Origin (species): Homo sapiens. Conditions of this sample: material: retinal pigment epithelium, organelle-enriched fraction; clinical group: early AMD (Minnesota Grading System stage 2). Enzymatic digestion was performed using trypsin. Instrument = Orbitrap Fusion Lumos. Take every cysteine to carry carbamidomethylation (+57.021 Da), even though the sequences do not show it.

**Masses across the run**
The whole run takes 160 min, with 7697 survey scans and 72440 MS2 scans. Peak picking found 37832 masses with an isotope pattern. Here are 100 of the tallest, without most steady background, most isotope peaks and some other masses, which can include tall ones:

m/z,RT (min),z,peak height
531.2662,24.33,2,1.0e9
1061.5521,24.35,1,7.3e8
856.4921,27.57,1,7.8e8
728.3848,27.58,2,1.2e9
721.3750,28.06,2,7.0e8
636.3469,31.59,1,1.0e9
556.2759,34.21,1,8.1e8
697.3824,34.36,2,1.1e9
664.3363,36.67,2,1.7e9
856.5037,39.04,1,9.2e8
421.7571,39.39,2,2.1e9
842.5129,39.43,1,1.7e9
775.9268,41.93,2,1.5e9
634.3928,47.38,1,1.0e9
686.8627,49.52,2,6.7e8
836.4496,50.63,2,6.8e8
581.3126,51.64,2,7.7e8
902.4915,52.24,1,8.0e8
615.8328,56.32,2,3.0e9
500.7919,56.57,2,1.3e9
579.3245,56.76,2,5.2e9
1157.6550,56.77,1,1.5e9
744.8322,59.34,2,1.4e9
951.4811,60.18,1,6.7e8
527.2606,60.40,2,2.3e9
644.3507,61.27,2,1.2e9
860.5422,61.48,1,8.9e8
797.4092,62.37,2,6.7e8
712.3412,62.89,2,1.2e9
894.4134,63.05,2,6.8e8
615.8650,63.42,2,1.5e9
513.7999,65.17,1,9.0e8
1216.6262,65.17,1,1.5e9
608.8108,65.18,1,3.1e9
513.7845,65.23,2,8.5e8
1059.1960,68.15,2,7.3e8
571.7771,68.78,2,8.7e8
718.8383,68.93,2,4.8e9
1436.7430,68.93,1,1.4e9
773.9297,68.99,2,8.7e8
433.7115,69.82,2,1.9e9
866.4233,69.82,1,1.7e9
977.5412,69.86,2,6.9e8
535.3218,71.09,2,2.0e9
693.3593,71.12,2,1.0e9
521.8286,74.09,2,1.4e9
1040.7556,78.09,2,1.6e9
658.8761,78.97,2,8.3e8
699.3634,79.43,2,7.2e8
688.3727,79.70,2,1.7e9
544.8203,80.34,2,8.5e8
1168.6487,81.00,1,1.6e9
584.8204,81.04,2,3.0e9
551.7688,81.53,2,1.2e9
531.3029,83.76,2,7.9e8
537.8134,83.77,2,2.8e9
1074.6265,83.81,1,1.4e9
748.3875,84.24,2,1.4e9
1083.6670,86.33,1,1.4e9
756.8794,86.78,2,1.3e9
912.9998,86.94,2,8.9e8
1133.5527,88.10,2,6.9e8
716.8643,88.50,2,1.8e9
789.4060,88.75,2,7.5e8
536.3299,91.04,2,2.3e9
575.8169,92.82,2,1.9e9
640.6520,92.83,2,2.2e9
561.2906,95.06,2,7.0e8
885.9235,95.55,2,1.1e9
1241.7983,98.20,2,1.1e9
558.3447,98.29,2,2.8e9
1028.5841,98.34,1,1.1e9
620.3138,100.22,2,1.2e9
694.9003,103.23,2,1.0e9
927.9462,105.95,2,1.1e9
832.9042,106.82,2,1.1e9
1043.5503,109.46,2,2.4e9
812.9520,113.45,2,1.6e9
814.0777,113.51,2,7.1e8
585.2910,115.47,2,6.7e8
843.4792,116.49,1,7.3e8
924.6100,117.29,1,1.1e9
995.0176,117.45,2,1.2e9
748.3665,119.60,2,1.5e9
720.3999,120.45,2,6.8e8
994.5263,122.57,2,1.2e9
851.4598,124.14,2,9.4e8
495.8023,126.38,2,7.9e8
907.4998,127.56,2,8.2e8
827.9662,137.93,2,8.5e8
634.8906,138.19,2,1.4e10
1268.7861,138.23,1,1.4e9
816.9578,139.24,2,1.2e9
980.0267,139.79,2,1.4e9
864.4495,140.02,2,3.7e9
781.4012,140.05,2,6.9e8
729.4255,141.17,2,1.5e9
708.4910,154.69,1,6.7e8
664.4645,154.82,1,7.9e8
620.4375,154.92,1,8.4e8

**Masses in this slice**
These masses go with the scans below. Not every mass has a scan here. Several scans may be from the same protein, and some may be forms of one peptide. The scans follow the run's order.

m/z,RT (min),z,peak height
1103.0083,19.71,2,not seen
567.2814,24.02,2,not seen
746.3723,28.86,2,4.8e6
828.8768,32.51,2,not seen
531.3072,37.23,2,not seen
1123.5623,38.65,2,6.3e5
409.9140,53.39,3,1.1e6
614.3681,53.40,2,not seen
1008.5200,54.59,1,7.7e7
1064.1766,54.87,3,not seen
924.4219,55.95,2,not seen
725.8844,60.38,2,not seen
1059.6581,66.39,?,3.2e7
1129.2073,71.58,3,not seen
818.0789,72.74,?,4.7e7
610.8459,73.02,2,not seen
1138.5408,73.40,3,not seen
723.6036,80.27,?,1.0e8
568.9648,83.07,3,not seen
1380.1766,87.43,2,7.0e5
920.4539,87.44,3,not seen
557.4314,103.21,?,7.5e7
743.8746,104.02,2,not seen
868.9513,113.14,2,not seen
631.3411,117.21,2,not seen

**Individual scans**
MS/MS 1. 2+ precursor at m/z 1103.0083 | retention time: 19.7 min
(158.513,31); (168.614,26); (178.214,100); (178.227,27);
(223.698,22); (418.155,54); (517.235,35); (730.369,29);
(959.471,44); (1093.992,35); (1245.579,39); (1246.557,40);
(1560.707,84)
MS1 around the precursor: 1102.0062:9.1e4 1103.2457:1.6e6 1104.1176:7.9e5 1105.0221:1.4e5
Ranked matches:
1. SSQDVKGEEGSAAPDQHTHPK 90%
Source protein: Cyclic nucleotide-gated channel beta-1 (CNGB1, Q14028)
Fragment matches: 418.155 is b4; 517.235 is b5; 730.369 is y6-NH3; 959.471 is y8; 1093.992 is p-H2O^2; 1245.579 is y12; 1246.557 is b13; 1560.707 is y15

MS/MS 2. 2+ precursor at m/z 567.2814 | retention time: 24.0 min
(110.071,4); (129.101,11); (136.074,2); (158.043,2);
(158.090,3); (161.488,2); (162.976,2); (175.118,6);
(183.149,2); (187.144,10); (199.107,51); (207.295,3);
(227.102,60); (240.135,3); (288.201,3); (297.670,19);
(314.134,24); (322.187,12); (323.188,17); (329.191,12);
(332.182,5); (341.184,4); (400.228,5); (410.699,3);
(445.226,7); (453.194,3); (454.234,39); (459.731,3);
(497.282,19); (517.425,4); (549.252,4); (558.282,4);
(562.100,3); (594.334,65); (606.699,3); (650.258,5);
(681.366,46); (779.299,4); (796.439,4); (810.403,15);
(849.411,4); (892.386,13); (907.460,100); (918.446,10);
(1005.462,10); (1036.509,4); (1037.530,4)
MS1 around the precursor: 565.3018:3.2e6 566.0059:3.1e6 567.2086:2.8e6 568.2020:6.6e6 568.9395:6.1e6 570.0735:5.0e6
Ranked matches:
1. PEPESPPAPGR 99%
Source protein: Lipase maturation factor 1 (LMF1, Q96S06)
Fragment matches: 158.090 is y1-NH3; 175.118 is y1; 199.107 is a2; 227.102 is b2; 297.670 is y6^2; 314.134 is int(PES); 329.191 is y3; 332.182 is y7-H2O^2; 341.184 is y7^2; 400.228 is y4; 445.226 is y9-H2O^2; 453.194 is b4; 454.234 is y9^2; 497.282 is y5; 594.334 is y6; 681.366 is y7; 810.403 is y8; 907.460 is y9; 1036.509 is y10

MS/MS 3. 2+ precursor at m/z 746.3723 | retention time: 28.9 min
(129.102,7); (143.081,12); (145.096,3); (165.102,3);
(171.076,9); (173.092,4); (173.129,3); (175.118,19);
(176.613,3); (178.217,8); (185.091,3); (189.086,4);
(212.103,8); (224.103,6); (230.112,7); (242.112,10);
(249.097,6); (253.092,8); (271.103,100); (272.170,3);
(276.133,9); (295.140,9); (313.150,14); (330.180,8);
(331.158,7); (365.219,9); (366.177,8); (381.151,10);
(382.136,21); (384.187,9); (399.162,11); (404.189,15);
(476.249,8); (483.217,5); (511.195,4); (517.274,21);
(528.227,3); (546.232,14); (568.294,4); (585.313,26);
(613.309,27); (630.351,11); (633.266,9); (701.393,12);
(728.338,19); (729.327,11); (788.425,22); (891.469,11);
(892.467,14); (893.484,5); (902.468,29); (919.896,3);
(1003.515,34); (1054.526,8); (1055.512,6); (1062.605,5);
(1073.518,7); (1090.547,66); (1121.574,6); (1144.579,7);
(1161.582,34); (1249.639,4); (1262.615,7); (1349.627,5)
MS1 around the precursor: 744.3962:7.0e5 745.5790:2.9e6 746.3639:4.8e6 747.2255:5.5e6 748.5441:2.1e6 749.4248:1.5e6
Ranked matches:
1. AASTASTNSAIINDR 99%
Source protein: Cyclic nucleotide-gated channel beta-1 (CNGB1, Q14028)
Fragment matches: 143.081 is b2; 145.096 is int(TA-CO); 171.076 is int(ST-H2O); 173.092 is int(TA); 175.118 is y1; 189.086 is int(ST); 212.103 is b3-H2O; 230.112 is b3; 313.150 is b4-H2O; 331.158 is b4; 384.187 is b5-H2O; 404.189 is y3; 517.274 is y4; 630.351 is y5; 701.393 is y6; 788.425 is y7; 902.468 is y8; 1003.515 is y9; 1073.518 is y10-NH3; 1090.547 is y10; 1161.582 is y11; 1262.615 is y12

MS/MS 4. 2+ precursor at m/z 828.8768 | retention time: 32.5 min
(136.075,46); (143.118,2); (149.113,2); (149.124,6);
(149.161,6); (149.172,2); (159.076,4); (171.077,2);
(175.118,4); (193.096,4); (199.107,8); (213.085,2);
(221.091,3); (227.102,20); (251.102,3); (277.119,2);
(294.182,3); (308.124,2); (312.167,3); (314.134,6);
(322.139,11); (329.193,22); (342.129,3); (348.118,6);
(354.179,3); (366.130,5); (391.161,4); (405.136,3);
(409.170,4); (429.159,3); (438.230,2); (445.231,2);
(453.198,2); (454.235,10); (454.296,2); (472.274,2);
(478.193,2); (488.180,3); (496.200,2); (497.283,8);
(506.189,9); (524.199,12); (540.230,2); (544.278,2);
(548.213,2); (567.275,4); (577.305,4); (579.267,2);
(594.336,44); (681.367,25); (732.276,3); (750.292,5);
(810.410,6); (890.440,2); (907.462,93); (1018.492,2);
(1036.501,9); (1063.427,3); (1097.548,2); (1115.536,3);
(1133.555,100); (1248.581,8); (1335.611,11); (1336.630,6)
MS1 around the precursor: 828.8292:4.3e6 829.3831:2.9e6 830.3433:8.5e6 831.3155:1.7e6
Against scan 2, the neutral mass is about 523.19 Da heavier. The peaks in common include that scan's y3, y5, y6, y7, y8, y9, y9^2 and y10. Shifted by that mass: that scan's b2 to 750.292 (b7 here).
Ranked matches:
1. TGYSDPEPESPPAPGR 99%
Source protein: Lipase maturation factor 1 (LMF1, Q96S06)
Fragment matches: 136.075 is Imm-Y; 159.076 is b2; 175.118 is y1; 193.096 is int(GY-CO); 199.107 is int(PE-CO); 213.085 is int(DP); 221.091 is int(GY); 227.102 is int(PE); 251.102 is int(YS); 308.124 is int(GYS); 312.167 is y3-NH3; 314.134 is int(PES); 322.139 is b3; 329.193 is y3; 342.129 is int(DPE); 348.118 is int(YSD-H2O); 366.130 is int(YSD); 391.161 is b4-H2O; 409.170 is b4; 429.159 is int(SDPE); 445.231 is y9-H2O^2; 453.198 is int(PEPE); 454.235 is y9^2; 496.200 is a5; 497.283 is y5; 506.189 is b5-H2O; 524.199 is b5; 540.230 is int(PEPES); 567.275 is y11^2; 577.305 is y6-NH3; 594.336 is y6; 681.367 is y7; 732.276 is b7-H2O; 750.292 is b7; 810.410 is y8; 890.440 is y9-NH3; 907.462 is y9; 1018.492 is y10-H2O; 1036.501 is y10; 1063.427 is b10; 1115.536 is y11-H2O; 1133.555 is y11; 1248.581 is y12; 1335.611 is y13

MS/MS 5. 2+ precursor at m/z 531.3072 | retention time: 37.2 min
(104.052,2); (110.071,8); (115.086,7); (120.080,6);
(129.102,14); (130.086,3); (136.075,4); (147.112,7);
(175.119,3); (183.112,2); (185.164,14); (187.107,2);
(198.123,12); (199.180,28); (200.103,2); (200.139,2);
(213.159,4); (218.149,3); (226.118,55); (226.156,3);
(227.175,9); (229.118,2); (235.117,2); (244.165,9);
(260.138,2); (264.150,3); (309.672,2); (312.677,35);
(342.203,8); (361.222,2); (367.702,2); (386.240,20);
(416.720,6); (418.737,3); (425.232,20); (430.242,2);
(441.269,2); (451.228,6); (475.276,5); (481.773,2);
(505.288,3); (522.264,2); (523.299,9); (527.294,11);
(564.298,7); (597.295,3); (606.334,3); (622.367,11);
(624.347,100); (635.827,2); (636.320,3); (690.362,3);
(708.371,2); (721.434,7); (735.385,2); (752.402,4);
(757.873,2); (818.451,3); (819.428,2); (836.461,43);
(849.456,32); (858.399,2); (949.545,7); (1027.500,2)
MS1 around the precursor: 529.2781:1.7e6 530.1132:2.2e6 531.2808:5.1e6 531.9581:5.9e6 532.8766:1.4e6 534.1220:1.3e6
Ranked matches:
1. VLPQPPGTPR 99%
Source protein: Cyclic nucleotide-gated channel beta-1 (CNGB1, Q14028)
Fragment matches: 175.119 is y1; 185.164 is a2; 198.123 is int(PQ-CO); 213.159 is b2; 226.118 is int(PQ); 264.150 is y5^2; 312.677 is y6^2; 367.702 is y7-H2O^2; 416.720 is y8-NH3^2; 425.232 is y8^2; 430.242 is y4; 481.773 is y9^2; 527.294 is y5; 606.334 is y6-H2O; 624.347 is y6; 752.402 is y7; 849.456 is y8

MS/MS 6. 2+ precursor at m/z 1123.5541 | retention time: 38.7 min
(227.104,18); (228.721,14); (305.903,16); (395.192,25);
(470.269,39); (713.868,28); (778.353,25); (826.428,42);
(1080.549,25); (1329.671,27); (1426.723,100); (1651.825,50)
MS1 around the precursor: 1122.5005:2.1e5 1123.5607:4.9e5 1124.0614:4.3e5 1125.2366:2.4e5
Ranked matches:
1. EAPAPEPQPGSQAQTSSLPPTR 60%
Source protein: Cyclic nucleotide-gated channel beta-1 (CNGB1, Q14028), if the peptide is right
Fragment matches: 227.104 is int(PE); 395.192 is int(PAPE); 470.269 is y4; 713.868 is y14^2; 826.428 is y16^2; 1329.671 is y13; 1426.723 is y14; 1651.825 is y16

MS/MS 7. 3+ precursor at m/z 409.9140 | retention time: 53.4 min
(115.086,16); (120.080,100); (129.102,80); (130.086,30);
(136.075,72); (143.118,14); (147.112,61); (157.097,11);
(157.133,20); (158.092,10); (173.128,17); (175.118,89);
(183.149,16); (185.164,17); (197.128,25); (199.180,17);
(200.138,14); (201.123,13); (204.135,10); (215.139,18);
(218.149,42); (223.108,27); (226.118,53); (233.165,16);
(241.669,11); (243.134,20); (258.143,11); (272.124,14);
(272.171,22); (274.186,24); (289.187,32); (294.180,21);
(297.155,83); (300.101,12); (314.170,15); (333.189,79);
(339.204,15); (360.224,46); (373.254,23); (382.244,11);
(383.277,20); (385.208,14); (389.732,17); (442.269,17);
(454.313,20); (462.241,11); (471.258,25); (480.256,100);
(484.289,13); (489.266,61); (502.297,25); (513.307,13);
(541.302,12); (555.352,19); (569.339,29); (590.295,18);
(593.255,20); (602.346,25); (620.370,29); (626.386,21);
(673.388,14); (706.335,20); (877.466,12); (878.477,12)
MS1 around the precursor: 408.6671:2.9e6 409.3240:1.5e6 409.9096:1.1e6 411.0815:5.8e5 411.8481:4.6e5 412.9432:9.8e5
Ranked matches:
1. LKELAALEAAAK 98%
Source protein: Cyclic nucleotide-gated channel beta-1 (CNGB1, Q14028)
Fragment matches: 129.102 is y1-H2O; 130.086 is y1-NH3; 147.112 is y1; 200.138 is y2-H2O; 201.123 is y2-NH3; 218.149 is y2; 272.124 is int(EAA); 289.187 is y3; 314.170 is int(ELA); 360.224 is y4; 385.208 is int(ELAA); 442.269 is int(KELA); 471.258 is y5-H2O; 489.266 is y5; 555.352 is b5; 602.346 is y6; 626.386 is b6; 673.388 is y7

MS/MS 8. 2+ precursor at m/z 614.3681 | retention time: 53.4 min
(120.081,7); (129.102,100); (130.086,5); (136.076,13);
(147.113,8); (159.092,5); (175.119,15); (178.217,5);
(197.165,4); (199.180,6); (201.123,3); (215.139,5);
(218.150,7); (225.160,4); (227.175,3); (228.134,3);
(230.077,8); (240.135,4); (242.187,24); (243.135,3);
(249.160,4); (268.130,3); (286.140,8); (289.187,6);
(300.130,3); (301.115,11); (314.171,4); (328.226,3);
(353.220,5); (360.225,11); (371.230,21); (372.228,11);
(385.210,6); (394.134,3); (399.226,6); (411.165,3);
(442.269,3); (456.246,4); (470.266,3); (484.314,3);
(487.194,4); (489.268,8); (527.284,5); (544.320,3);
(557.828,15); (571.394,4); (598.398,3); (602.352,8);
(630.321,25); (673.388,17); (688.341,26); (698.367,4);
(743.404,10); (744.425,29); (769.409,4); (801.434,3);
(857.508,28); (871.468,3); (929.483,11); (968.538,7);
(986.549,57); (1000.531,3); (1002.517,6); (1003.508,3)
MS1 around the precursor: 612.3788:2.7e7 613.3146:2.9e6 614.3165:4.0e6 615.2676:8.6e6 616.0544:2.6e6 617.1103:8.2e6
The same neutral mass as scan 7, at another charge and at about the same time. Shared peaks include scan 7's y1, y2, y3, y4, y5, y6 and y7.
Ranked matches:
1. LKELAALEAAAK 99%
Source protein: Cyclic nucleotide-gated channel beta-1 (CNGB1, Q14028)
Fragment matches: 129.102 is y1-H2O; 130.086 is y1-NH3; 147.113 is y1; 201.123 is y2-NH3; 215.139 is int(EL-CO); 218.150 is y2; 225.160 is b2-NH3; 242.187 is b2; 243.135 is int(EL); 289.187 is y3; 314.171 is int(ELA); 353.220 is b3-H2O; 360.225 is y4; 371.230 is b3; 385.210 is int(ELAA); 442.269 is int(KELA); 484.314 is b4; 489.268 is y5; 557.828 is y11^2; 602.352 is y6; 673.388 is y7; 744.425 is y8; 857.508 is y9; 968.538 is y10-H2O; 986.549 is y10

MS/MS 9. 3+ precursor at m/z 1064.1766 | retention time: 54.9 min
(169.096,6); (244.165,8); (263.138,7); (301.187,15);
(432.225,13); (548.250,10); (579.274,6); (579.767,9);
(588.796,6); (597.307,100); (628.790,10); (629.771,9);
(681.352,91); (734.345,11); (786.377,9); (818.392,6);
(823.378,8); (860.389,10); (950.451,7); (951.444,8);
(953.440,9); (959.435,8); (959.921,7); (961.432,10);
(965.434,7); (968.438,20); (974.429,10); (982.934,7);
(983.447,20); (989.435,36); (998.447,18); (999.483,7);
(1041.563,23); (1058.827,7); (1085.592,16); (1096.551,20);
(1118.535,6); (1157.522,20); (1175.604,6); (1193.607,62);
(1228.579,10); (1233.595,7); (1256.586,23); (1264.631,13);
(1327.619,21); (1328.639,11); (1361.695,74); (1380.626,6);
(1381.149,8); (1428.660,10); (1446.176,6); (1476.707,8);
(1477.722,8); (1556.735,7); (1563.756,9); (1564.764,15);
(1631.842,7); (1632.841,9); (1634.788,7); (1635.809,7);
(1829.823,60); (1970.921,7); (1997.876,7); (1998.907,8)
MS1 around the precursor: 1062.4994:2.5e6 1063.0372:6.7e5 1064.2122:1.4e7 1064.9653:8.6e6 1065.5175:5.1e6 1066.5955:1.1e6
Ranked matches:
1. SSEVWRDEPAVATGAASDPAPPGRPQEMGPK 99%
Source protein: Cyclic nucleotide-gated channel beta-1 (CNGB1, Q14028)
Fragment matches: 169.096 is int(PA); 244.165 is y2; 301.187 is y3; 432.225 is y4; 588.796 is y11-NH3^2; 597.307 is y11^2; 628.790 is b11^2; 681.352 is y13^2; 734.345 is b14-H2O^2; 786.377 is y7; 860.389 is b7; 961.432 is a8; 989.435 is b8; 1096.551 is y10; 1157.522 is b10; 1175.604 is y11-H2O; 1193.607 is y11; 1256.586 is b11; 1264.631 is y12; 1327.619 is b12; 1361.695 is y13; 1428.660 is b13; 1476.707 is y14; 1477.722 is y14 M+1; 1556.735 is b15; 1563.756 is y15; 1564.764 is y15 M+1; 1634.788 is y16; 1829.823 is b18

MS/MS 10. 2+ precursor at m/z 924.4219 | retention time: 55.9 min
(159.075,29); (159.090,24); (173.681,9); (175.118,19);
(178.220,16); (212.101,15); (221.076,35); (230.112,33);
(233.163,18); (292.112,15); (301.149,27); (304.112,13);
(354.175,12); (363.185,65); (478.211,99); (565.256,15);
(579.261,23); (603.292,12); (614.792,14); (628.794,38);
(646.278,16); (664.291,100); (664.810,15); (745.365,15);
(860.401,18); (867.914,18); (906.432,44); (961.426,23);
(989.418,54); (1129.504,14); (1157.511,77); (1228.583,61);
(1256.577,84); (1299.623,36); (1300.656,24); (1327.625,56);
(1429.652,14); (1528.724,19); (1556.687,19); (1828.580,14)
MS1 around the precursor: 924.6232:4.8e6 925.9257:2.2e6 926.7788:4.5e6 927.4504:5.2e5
Against scan 9, the neutral mass is about 1342.68 Da lighter. Shared peaks include scan 9's b7, b8, b10, b11, b11^2 and b12. Moved by the same mass: that scan's y15 to 221.076 (y2 here), y16 to 292.112 (y3 here).
Ranked matches:
1. SSEVWRDEPAVATGAASD 99%
Source protein: Cyclic nucleotide-gated channel beta-1 (CNGB1, Q14028)
Fragment matches: 159.090 is Imm-W; 212.101 is int(ATG-H2O); 221.076 is y2; 230.112 is int(ATG); 292.112 is y3; 301.149 is int(ATGA); 304.112 is b3; 579.261 is b10^2; 628.794 is b11^2; 745.365 is b6; 860.401 is b7; 961.426 is a8; 989.418 is b8; 1157.511 is b10; 1228.583 is a11; 1256.577 is b11; 1299.623 is a12; 1327.625 is b12

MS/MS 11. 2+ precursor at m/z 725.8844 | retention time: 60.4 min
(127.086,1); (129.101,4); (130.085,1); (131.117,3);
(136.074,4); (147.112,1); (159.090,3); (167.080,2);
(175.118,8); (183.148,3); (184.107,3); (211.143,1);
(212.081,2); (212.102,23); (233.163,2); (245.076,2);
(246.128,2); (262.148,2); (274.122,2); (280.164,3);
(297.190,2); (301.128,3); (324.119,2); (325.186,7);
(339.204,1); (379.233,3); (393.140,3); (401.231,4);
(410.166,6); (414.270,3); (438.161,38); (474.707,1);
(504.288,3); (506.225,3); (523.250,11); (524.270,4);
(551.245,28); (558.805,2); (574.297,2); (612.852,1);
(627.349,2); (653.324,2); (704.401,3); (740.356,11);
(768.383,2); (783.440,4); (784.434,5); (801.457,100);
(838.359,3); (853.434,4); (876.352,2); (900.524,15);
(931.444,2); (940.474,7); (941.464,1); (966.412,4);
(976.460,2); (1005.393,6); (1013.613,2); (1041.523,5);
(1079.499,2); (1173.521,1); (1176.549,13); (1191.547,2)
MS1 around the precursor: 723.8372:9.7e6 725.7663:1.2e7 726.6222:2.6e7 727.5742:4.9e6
Ranked matches:
1. (pyro)-EDPNLVPSISNKR 75%
Source protein: Cytochrome c oxidase subunit 5B, mitochondrial (COX5B, P10606), if the peptide is right
Fragment matches: 175.118 is y1; 184.107 is int(PN-CO); 212.102 is int(PN); 324.119 is b3; 325.186 is int(PNL); 401.231 is y7^2; 410.166 is a4; 438.161 is b4; 504.288 is y4; 523.250 is a5; 551.245 is b5; 612.852 is y11^2; 627.349 is int(PSISNK); 704.401 is y6; 783.440 is y7-H2O; 784.434 is y7-NH3; 801.457 is y7; 900.524 is y8; 1013.613 is y9

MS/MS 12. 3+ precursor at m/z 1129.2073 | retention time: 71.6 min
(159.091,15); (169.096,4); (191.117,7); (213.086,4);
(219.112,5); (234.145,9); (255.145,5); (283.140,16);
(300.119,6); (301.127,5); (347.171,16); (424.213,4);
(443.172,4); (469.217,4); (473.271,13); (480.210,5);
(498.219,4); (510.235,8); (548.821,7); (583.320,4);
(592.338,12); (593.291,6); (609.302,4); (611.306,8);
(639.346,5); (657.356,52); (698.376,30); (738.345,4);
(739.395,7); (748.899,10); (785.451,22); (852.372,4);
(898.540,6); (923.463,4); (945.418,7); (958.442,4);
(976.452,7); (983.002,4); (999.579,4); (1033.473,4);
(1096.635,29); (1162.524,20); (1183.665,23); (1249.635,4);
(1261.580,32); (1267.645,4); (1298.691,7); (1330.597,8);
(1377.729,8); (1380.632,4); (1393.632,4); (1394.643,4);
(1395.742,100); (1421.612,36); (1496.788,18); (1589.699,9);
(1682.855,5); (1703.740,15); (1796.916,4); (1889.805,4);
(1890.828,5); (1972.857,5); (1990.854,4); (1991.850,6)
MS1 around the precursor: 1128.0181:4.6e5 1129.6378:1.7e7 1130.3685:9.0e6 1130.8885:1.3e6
Ranked matches:
1. AFQYVETHGEVCPANWTPDSPTIKPSPAASK 99%
Source protein: Thioredoxin-dependent peroxide reductase, mitochondrial (PRDX3, P30048)
Fragment matches: 159.091 is Imm-W; 169.096 is int(PA); 191.117 is a2; 213.086 is int(PD); 219.112 is b2; 234.145 is y2; 283.140 is int(PAN); 300.119 is int(PDS); 301.127 is int(NW); 347.171 is b3; 443.172 is int(CPAN); 469.217 is int(PANW); 473.271 is y5; 498.219 is int(PDSPT); 510.235 is b4; 548.821 is y11^2; 592.338 is y12^2; 609.302 is b5; 611.306 is int(PDSPTI); 639.346 is y7-H2O; 657.356 is y7; 698.376 is y14^2; 738.345 is b6; 748.899 is y15^2; 785.451 is y8; 852.372 is b15^2; 898.540 is y9; 945.418 is b16^2; 958.442 is b8-H2O; 976.452 is b8; 983.002 is y19^2; 999.579 is y10; 1033.473 is b9; 1096.635 is y11; 1162.524 is b10; 1183.665 is y12; 1261.580 is b11; 1298.691 is y13; 1377.729 is y14-H2O; 1395.742 is y14; 1421.612 is b12; 1496.788 is y15; 1589.699 is b14; 1703.740 is b15; 1796.916 is y17; 1972.857 is b17-H2O; 1990.854 is b17; 1991.850 is b17 M+1

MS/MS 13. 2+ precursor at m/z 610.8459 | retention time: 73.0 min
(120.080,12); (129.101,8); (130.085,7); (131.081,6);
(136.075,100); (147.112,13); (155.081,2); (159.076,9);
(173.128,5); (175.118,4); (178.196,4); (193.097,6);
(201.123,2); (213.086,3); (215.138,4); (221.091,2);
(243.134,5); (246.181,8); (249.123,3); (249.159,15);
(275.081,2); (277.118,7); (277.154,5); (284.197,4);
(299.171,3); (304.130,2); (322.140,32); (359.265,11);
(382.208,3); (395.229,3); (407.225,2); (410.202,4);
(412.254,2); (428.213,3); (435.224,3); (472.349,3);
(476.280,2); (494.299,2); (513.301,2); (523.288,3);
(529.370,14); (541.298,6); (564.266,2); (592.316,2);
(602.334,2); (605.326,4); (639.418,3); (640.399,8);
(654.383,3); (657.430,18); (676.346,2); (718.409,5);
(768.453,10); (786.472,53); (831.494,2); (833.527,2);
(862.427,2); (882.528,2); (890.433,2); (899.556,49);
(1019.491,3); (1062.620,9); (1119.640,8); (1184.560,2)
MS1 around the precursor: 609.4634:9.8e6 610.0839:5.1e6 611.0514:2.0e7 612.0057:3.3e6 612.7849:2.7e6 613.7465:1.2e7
Ranked matches:
1. TGYLEQGLLVK 99%
Source protein: Cyclic nucleotide-gated channel alpha-1 (CNGA1, P29973)
Fragment matches: 129.101 is y1-H2O; 130.085 is y1-NH3; 131.081 is a2; 136.075 is Imm-Y; 147.112 is y1; 159.076 is b2; 193.097 is int(GY-CO); 215.138 is int(LE-CO); 221.091 is int(GY); 243.134 is int(LE); 246.181 is y2; 249.159 is int(YL-CO); 277.154 is int(YL); 284.197 is int(GLL); 299.171 is int(QGL); 304.130 is b3-H2O; 322.140 is b3; 359.265 is y3; 407.225 is a4; 412.254 is int(QGLL); 428.213 is int(LEQG); 435.224 is b4; 472.349 is y4; 529.370 is y5; 564.266 is b5; 602.334 is p-NH3^2; 640.399 is y6-NH3; 657.430 is y6; 786.472 is y7; 862.427 is b8; 882.528 is y8-NH3; 899.556 is y8; 1062.620 is y9; 1119.640 is y10
Another precursor seems to contribute: EKVHEYNVLLETLSR (3+, m/z 610.66): 175.118 is y1; 476.280 is y4; 605.326 is y5; 718.409 is y6; 831.494 is y7

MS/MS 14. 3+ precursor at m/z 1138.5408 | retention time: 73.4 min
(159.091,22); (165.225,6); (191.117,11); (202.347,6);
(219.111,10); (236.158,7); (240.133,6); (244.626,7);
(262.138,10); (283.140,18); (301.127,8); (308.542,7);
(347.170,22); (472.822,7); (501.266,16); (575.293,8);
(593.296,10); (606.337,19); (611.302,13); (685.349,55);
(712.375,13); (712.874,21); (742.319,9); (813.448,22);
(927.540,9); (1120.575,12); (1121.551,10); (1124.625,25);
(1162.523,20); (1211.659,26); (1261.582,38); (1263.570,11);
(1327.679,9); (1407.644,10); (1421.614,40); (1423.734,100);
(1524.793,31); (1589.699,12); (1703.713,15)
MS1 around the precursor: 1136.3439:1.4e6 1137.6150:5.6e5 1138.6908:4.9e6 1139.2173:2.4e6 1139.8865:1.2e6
Ranked matches:
1. AFQYVETHGEVCPANWTPDSPTIKPSPAAS(fo)K 40%
Source protein: Thioredoxin-dependent peroxide reductase, mitochondrial (PRDX3, P30048), if the peptide is right
Fragment matches: 159.091 is Imm-W; 191.117 is a2; 219.111 is b2; 240.133 is int(PAA); 262.138 is y2; 283.140 is int(PAN); 301.127 is int(NW); 347.170 is b3; 501.266 is y5; 606.337 is y12^2; 611.302 is int(PDSPTI); 685.349 is y7; 712.375 is y14^2; 712.874 is y14^2 M+1; 813.448 is y8; 1124.625 is y11; 1162.523 is b10; 1211.659 is y12; 1261.582 is b11; 1421.614 is b12; 1423.734 is y14; 1524.793 is y15; 1589.699 is b14

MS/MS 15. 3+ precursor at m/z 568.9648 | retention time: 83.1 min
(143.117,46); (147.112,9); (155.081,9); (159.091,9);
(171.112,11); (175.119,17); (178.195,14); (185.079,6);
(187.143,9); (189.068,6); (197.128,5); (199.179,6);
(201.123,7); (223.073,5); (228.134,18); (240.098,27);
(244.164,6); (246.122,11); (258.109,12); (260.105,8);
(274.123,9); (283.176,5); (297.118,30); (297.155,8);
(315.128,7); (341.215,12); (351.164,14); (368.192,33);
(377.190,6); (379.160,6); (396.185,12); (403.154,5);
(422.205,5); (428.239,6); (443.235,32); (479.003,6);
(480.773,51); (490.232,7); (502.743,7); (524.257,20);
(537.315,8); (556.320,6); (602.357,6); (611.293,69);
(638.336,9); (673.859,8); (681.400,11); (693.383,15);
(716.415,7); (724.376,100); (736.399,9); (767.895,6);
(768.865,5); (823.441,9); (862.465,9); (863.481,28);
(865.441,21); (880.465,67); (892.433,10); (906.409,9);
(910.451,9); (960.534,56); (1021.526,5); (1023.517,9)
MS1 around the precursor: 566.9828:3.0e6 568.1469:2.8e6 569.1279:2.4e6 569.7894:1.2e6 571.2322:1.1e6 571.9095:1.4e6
Ranked matches:
1. AVGMASDIPGLHLPGGGR 99%
Source protein: Golgi-specific brefeldin A-resistance guanine nucleotide exchange factor 1 (GBF1, Q92538)
Fragment matches: 143.117 is a2; 171.112 is b2; 175.119 is y1; 228.134 is b3; 260.105 is int(GMA); 443.235 is y5; 480.773 is y10^2; 537.315 is y11^2; 556.320 is y6; 638.336 is y13^2; 673.859 is y14^2; 693.383 is y7; 767.895 is y16^2; 863.481 is y9; 960.534 is y10

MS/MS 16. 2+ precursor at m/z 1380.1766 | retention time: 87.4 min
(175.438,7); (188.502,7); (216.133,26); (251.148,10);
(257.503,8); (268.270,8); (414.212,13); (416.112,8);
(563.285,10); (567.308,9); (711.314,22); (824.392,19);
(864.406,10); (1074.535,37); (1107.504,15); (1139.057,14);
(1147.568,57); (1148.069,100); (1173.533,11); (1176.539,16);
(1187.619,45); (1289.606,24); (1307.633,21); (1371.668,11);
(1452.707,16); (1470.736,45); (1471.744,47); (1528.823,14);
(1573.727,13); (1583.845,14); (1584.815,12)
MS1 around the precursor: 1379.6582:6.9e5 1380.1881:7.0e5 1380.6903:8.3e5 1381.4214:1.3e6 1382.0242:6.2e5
Ranked matches:
1. SYSKPPQCLDIPADLPLCHTVGYK 90%
Source protein: Secreted frizzled-related protein 5 (SFRP5, Q5T4F7)
Fragment matches: 216.133 is int(SK); 563.285 is b5; 567.308 is y5; 711.314 is int(PPQCLD); 864.406 is y7; 1074.535 is y9; 1139.057 is b20-NH3^2; 1147.568 is b20^2; 1148.069 is b20^2 M+1; 1176.539 is b10; 1187.619 is y10; 1289.606 is b11; 1371.668 is p-NH3^2; 1452.707 is y13-H2O; 1470.736 is y13; 1471.744 is y13 M+1; 1583.845 is y14

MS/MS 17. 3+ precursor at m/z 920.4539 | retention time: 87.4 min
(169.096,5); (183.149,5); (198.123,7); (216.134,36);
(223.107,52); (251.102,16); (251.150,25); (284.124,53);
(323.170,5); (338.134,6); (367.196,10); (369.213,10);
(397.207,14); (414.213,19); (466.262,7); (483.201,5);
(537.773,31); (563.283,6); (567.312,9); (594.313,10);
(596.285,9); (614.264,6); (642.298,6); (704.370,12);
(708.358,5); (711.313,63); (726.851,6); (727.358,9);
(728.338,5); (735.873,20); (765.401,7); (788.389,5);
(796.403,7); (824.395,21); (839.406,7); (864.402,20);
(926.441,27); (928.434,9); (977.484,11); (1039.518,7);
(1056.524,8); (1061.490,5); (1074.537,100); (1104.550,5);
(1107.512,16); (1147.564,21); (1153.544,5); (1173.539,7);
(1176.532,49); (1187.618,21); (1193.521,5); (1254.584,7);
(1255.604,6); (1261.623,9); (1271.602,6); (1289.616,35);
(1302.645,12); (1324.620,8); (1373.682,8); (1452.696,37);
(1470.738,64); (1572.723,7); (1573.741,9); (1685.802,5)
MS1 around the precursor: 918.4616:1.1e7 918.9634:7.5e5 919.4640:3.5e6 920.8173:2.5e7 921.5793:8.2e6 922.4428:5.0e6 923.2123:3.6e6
Same neutral mass as scan 16, at another charge and at about the same time. The peaks in common include that scan's b5, b10, b11, y5, y7, y9, y10 and y13.
Ranked matches:
1. SYSKPPQCLDIPADLPLCHTVGYK 99%
Source protein: Secreted frizzled-related protein 5 (SFRP5, Q5T4F7)
Fragment matches: 169.096 is int(PA); 198.123 is int(SK-H2O); 216.134 is int(SK); 223.107 is a2; 251.102 is b2; 284.124 is int(PAD); 323.170 is int(PPQ); 338.134 is b3; 367.196 is y3; 397.207 is int(DIPA); 466.262 is y4; 483.201 is int(PPQC); 537.773 is y9^2; 563.283 is b5; 567.312 is y5; 594.313 is y10^2; 596.285 is int(PPQCL); 704.370 is y6; 711.313 is int(PPQCLD); 727.358 is y13-NH3^2; 735.873 is y13^2; 788.389 is b7; 864.402 is y7; 977.484 is y8; 1056.524 is y9-H2O; 1074.537 is y9; 1176.532 is b10; 1187.618 is y10; 1261.623 is a11; 1271.602 is b11-H2O; 1289.616 is b11; 1302.645 is y11; 1373.682 is y12; 1470.738 is y13; 1572.723 is b14; 1685.802 is b15

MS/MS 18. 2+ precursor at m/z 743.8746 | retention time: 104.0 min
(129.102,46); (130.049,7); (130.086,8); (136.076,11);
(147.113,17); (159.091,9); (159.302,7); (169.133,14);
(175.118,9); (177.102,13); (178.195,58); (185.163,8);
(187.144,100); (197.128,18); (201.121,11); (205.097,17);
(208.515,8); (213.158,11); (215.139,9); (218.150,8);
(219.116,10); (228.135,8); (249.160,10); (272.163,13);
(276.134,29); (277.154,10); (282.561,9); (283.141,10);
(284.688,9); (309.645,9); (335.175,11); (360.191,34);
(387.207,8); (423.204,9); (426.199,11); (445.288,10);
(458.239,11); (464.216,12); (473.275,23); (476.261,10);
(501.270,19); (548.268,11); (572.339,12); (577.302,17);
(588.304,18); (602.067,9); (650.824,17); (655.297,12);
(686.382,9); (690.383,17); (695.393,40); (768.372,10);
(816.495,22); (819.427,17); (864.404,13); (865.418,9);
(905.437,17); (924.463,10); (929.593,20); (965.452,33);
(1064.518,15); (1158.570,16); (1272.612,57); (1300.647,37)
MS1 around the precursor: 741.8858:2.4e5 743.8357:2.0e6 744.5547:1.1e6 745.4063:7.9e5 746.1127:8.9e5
Ranked matches:
1. TLND(-h2o)ELEIIEGMK 85%
Source protein: 60 kDa heat shock protein, mitochondrial (HSPD1, P10809)
Fragment matches: 129.102 is y1-H2O; 130.086 is y1-NH3; 147.113 is y1; 187.144 is a2; 197.128 is b2-H2O; 215.139 is b2; 335.175 is y3; 426.199 is b4; 464.216 is y4; 577.302 is y5; 690.383 is y6; 819.427 is y7; 1158.570 is y10; 1272.612 is y11

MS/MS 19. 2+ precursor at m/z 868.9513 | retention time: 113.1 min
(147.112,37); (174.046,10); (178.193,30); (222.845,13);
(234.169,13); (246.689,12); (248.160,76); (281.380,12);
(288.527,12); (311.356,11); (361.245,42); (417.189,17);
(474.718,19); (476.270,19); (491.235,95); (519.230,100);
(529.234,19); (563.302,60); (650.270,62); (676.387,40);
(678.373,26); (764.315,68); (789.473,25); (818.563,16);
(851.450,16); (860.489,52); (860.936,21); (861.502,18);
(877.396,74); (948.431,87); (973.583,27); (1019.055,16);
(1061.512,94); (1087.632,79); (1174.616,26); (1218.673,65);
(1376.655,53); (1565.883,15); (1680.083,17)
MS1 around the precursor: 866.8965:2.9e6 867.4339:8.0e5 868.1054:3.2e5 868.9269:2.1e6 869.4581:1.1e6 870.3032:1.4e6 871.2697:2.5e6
Ranked matches:
1. N(-nh3)GGLGHMNIALLSDLTK 70%
Source protein: Thioredoxin-dependent peroxide reductase, mitochondrial (PRDX3, P30048), if the peptide is right
Fragment matches: 147.112 is y1; 248.160 is y2; 361.245 is y3; 474.718 is b10^2; 476.270 is y4; 491.235 is a6; 519.230 is b6; 563.302 is y5; 650.270 is b7; 676.387 is y6; 678.373 is y12^2; 764.315 is b8; 789.473 is y7; 877.396 is b9; 948.431 is b10; 973.583 is y9; 1061.512 is b11; 1087.632 is y10; 1174.616 is b12; 1218.673 is y11; 1376.655 is b14

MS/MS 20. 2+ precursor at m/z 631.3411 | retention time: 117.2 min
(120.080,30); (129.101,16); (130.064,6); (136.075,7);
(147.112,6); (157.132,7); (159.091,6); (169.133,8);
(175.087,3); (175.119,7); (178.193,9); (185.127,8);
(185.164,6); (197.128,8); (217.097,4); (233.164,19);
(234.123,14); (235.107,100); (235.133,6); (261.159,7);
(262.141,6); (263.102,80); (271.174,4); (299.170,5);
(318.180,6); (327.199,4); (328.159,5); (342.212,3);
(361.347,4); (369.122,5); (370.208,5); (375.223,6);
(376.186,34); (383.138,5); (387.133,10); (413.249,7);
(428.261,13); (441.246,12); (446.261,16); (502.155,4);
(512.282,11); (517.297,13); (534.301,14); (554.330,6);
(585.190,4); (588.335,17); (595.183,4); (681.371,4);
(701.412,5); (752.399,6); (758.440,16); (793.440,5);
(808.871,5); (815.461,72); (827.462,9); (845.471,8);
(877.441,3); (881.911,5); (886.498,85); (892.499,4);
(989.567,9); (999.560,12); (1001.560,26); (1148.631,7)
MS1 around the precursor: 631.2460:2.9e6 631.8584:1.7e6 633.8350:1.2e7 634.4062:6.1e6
Ranked matches:
1. DFLAGGIAAAIS(fo)K 90%
Source protein: ADP/ATP translocase 3 (SLC25A6, P12236)
Fragment matches: 120.080 is Imm-F; 129.101 is y1-H2O; 147.112 is y1; 157.132 is int(LA-CO); 185.127 is int(LA); 233.164 is int(FL-CO); 235.107 is a2; 261.159 is int(FL); 262.141 is y2; 263.102 is b2; 299.170 is int(LAGG); 327.199 is int(IAAA); 375.223 is y3; 376.186 is b3; 446.261 is y4; 517.297 is y5; 588.335 is y6; 701.412 is y7; 758.440 is y8; 815.461 is y9; 886.498 is y10

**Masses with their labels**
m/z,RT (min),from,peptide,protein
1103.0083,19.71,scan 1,SSQDVKGEEGSAAPDQHTHPK,CNGB1
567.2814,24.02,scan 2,PEPESPPAPGR,LMF1
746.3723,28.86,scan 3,AASTASTNSAIINDR,CNGB1
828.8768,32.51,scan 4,TGYSDPEPESPPAPGR,LMF1
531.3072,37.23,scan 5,VLPQPPGTPR,CNGB1
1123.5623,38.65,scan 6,EAPAPEPQPGSQAQTSSLPPTR (uncertain),"CNGB1, if the peptide is right"
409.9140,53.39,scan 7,LKELAALEAAAK,CNGB1
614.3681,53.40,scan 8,LKELAALEAAAK,CNGB1
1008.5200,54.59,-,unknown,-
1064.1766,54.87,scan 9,SSEVWRDEPAVATGAASDPAPPGRPQEMGPK,CNGB1
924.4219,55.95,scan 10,SSEVWRDEPAVATGAASD,CNGB1
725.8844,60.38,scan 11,(pyro)-EDPNLVPSISNKR (uncertain),"COX5B, if the peptide is right"
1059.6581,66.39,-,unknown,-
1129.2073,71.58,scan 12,AFQYVETHGEVCPANWTPDSPTIKPSPAASK,PRDX3
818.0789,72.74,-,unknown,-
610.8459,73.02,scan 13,TGYLEQGLLVK,CNGA1
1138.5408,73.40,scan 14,AFQYVETHGEVCPANWTPDSPTIKPSPAAS(fo)K (only a guess),"PRDX3, if the peptide is right"
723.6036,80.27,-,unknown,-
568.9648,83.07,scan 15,AVGMASDIPGLHLPGGGR,GBF1
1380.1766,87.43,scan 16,SYSKPPQCLDIPADLPLCHTVGYK,SFRP5
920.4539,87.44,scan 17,SYSKPPQCLDIPADLPLCHTVGYK,SFRP5
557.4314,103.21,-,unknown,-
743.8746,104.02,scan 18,TLND(-h2o)ELEIIEGMK,HSPD1
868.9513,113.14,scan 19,N(-nh3)GGLGHMNIALLSDLTK (uncertain),"PRDX3, if the peptide is right"
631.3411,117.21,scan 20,DFLAGGIAAAIS(fo)K,SLC25A6

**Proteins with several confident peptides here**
- Scans 1, 3, 5, 7, 8, 9 and 10: 6 peptides of Cyclic nucleotide-gated channel beta-1 (CNGB1, Q14028). These scans cover residues 8-17, 176-206, 553-567, 1136-1147 and 1157-1177 of its 1251 residues. Scan 6 may belong here too.
- Scans 2 and 4: 2 peptides of Lipase maturation factor 1 (LMF1, Q96S06). These scans cover residues 20-35 of its 567 residues.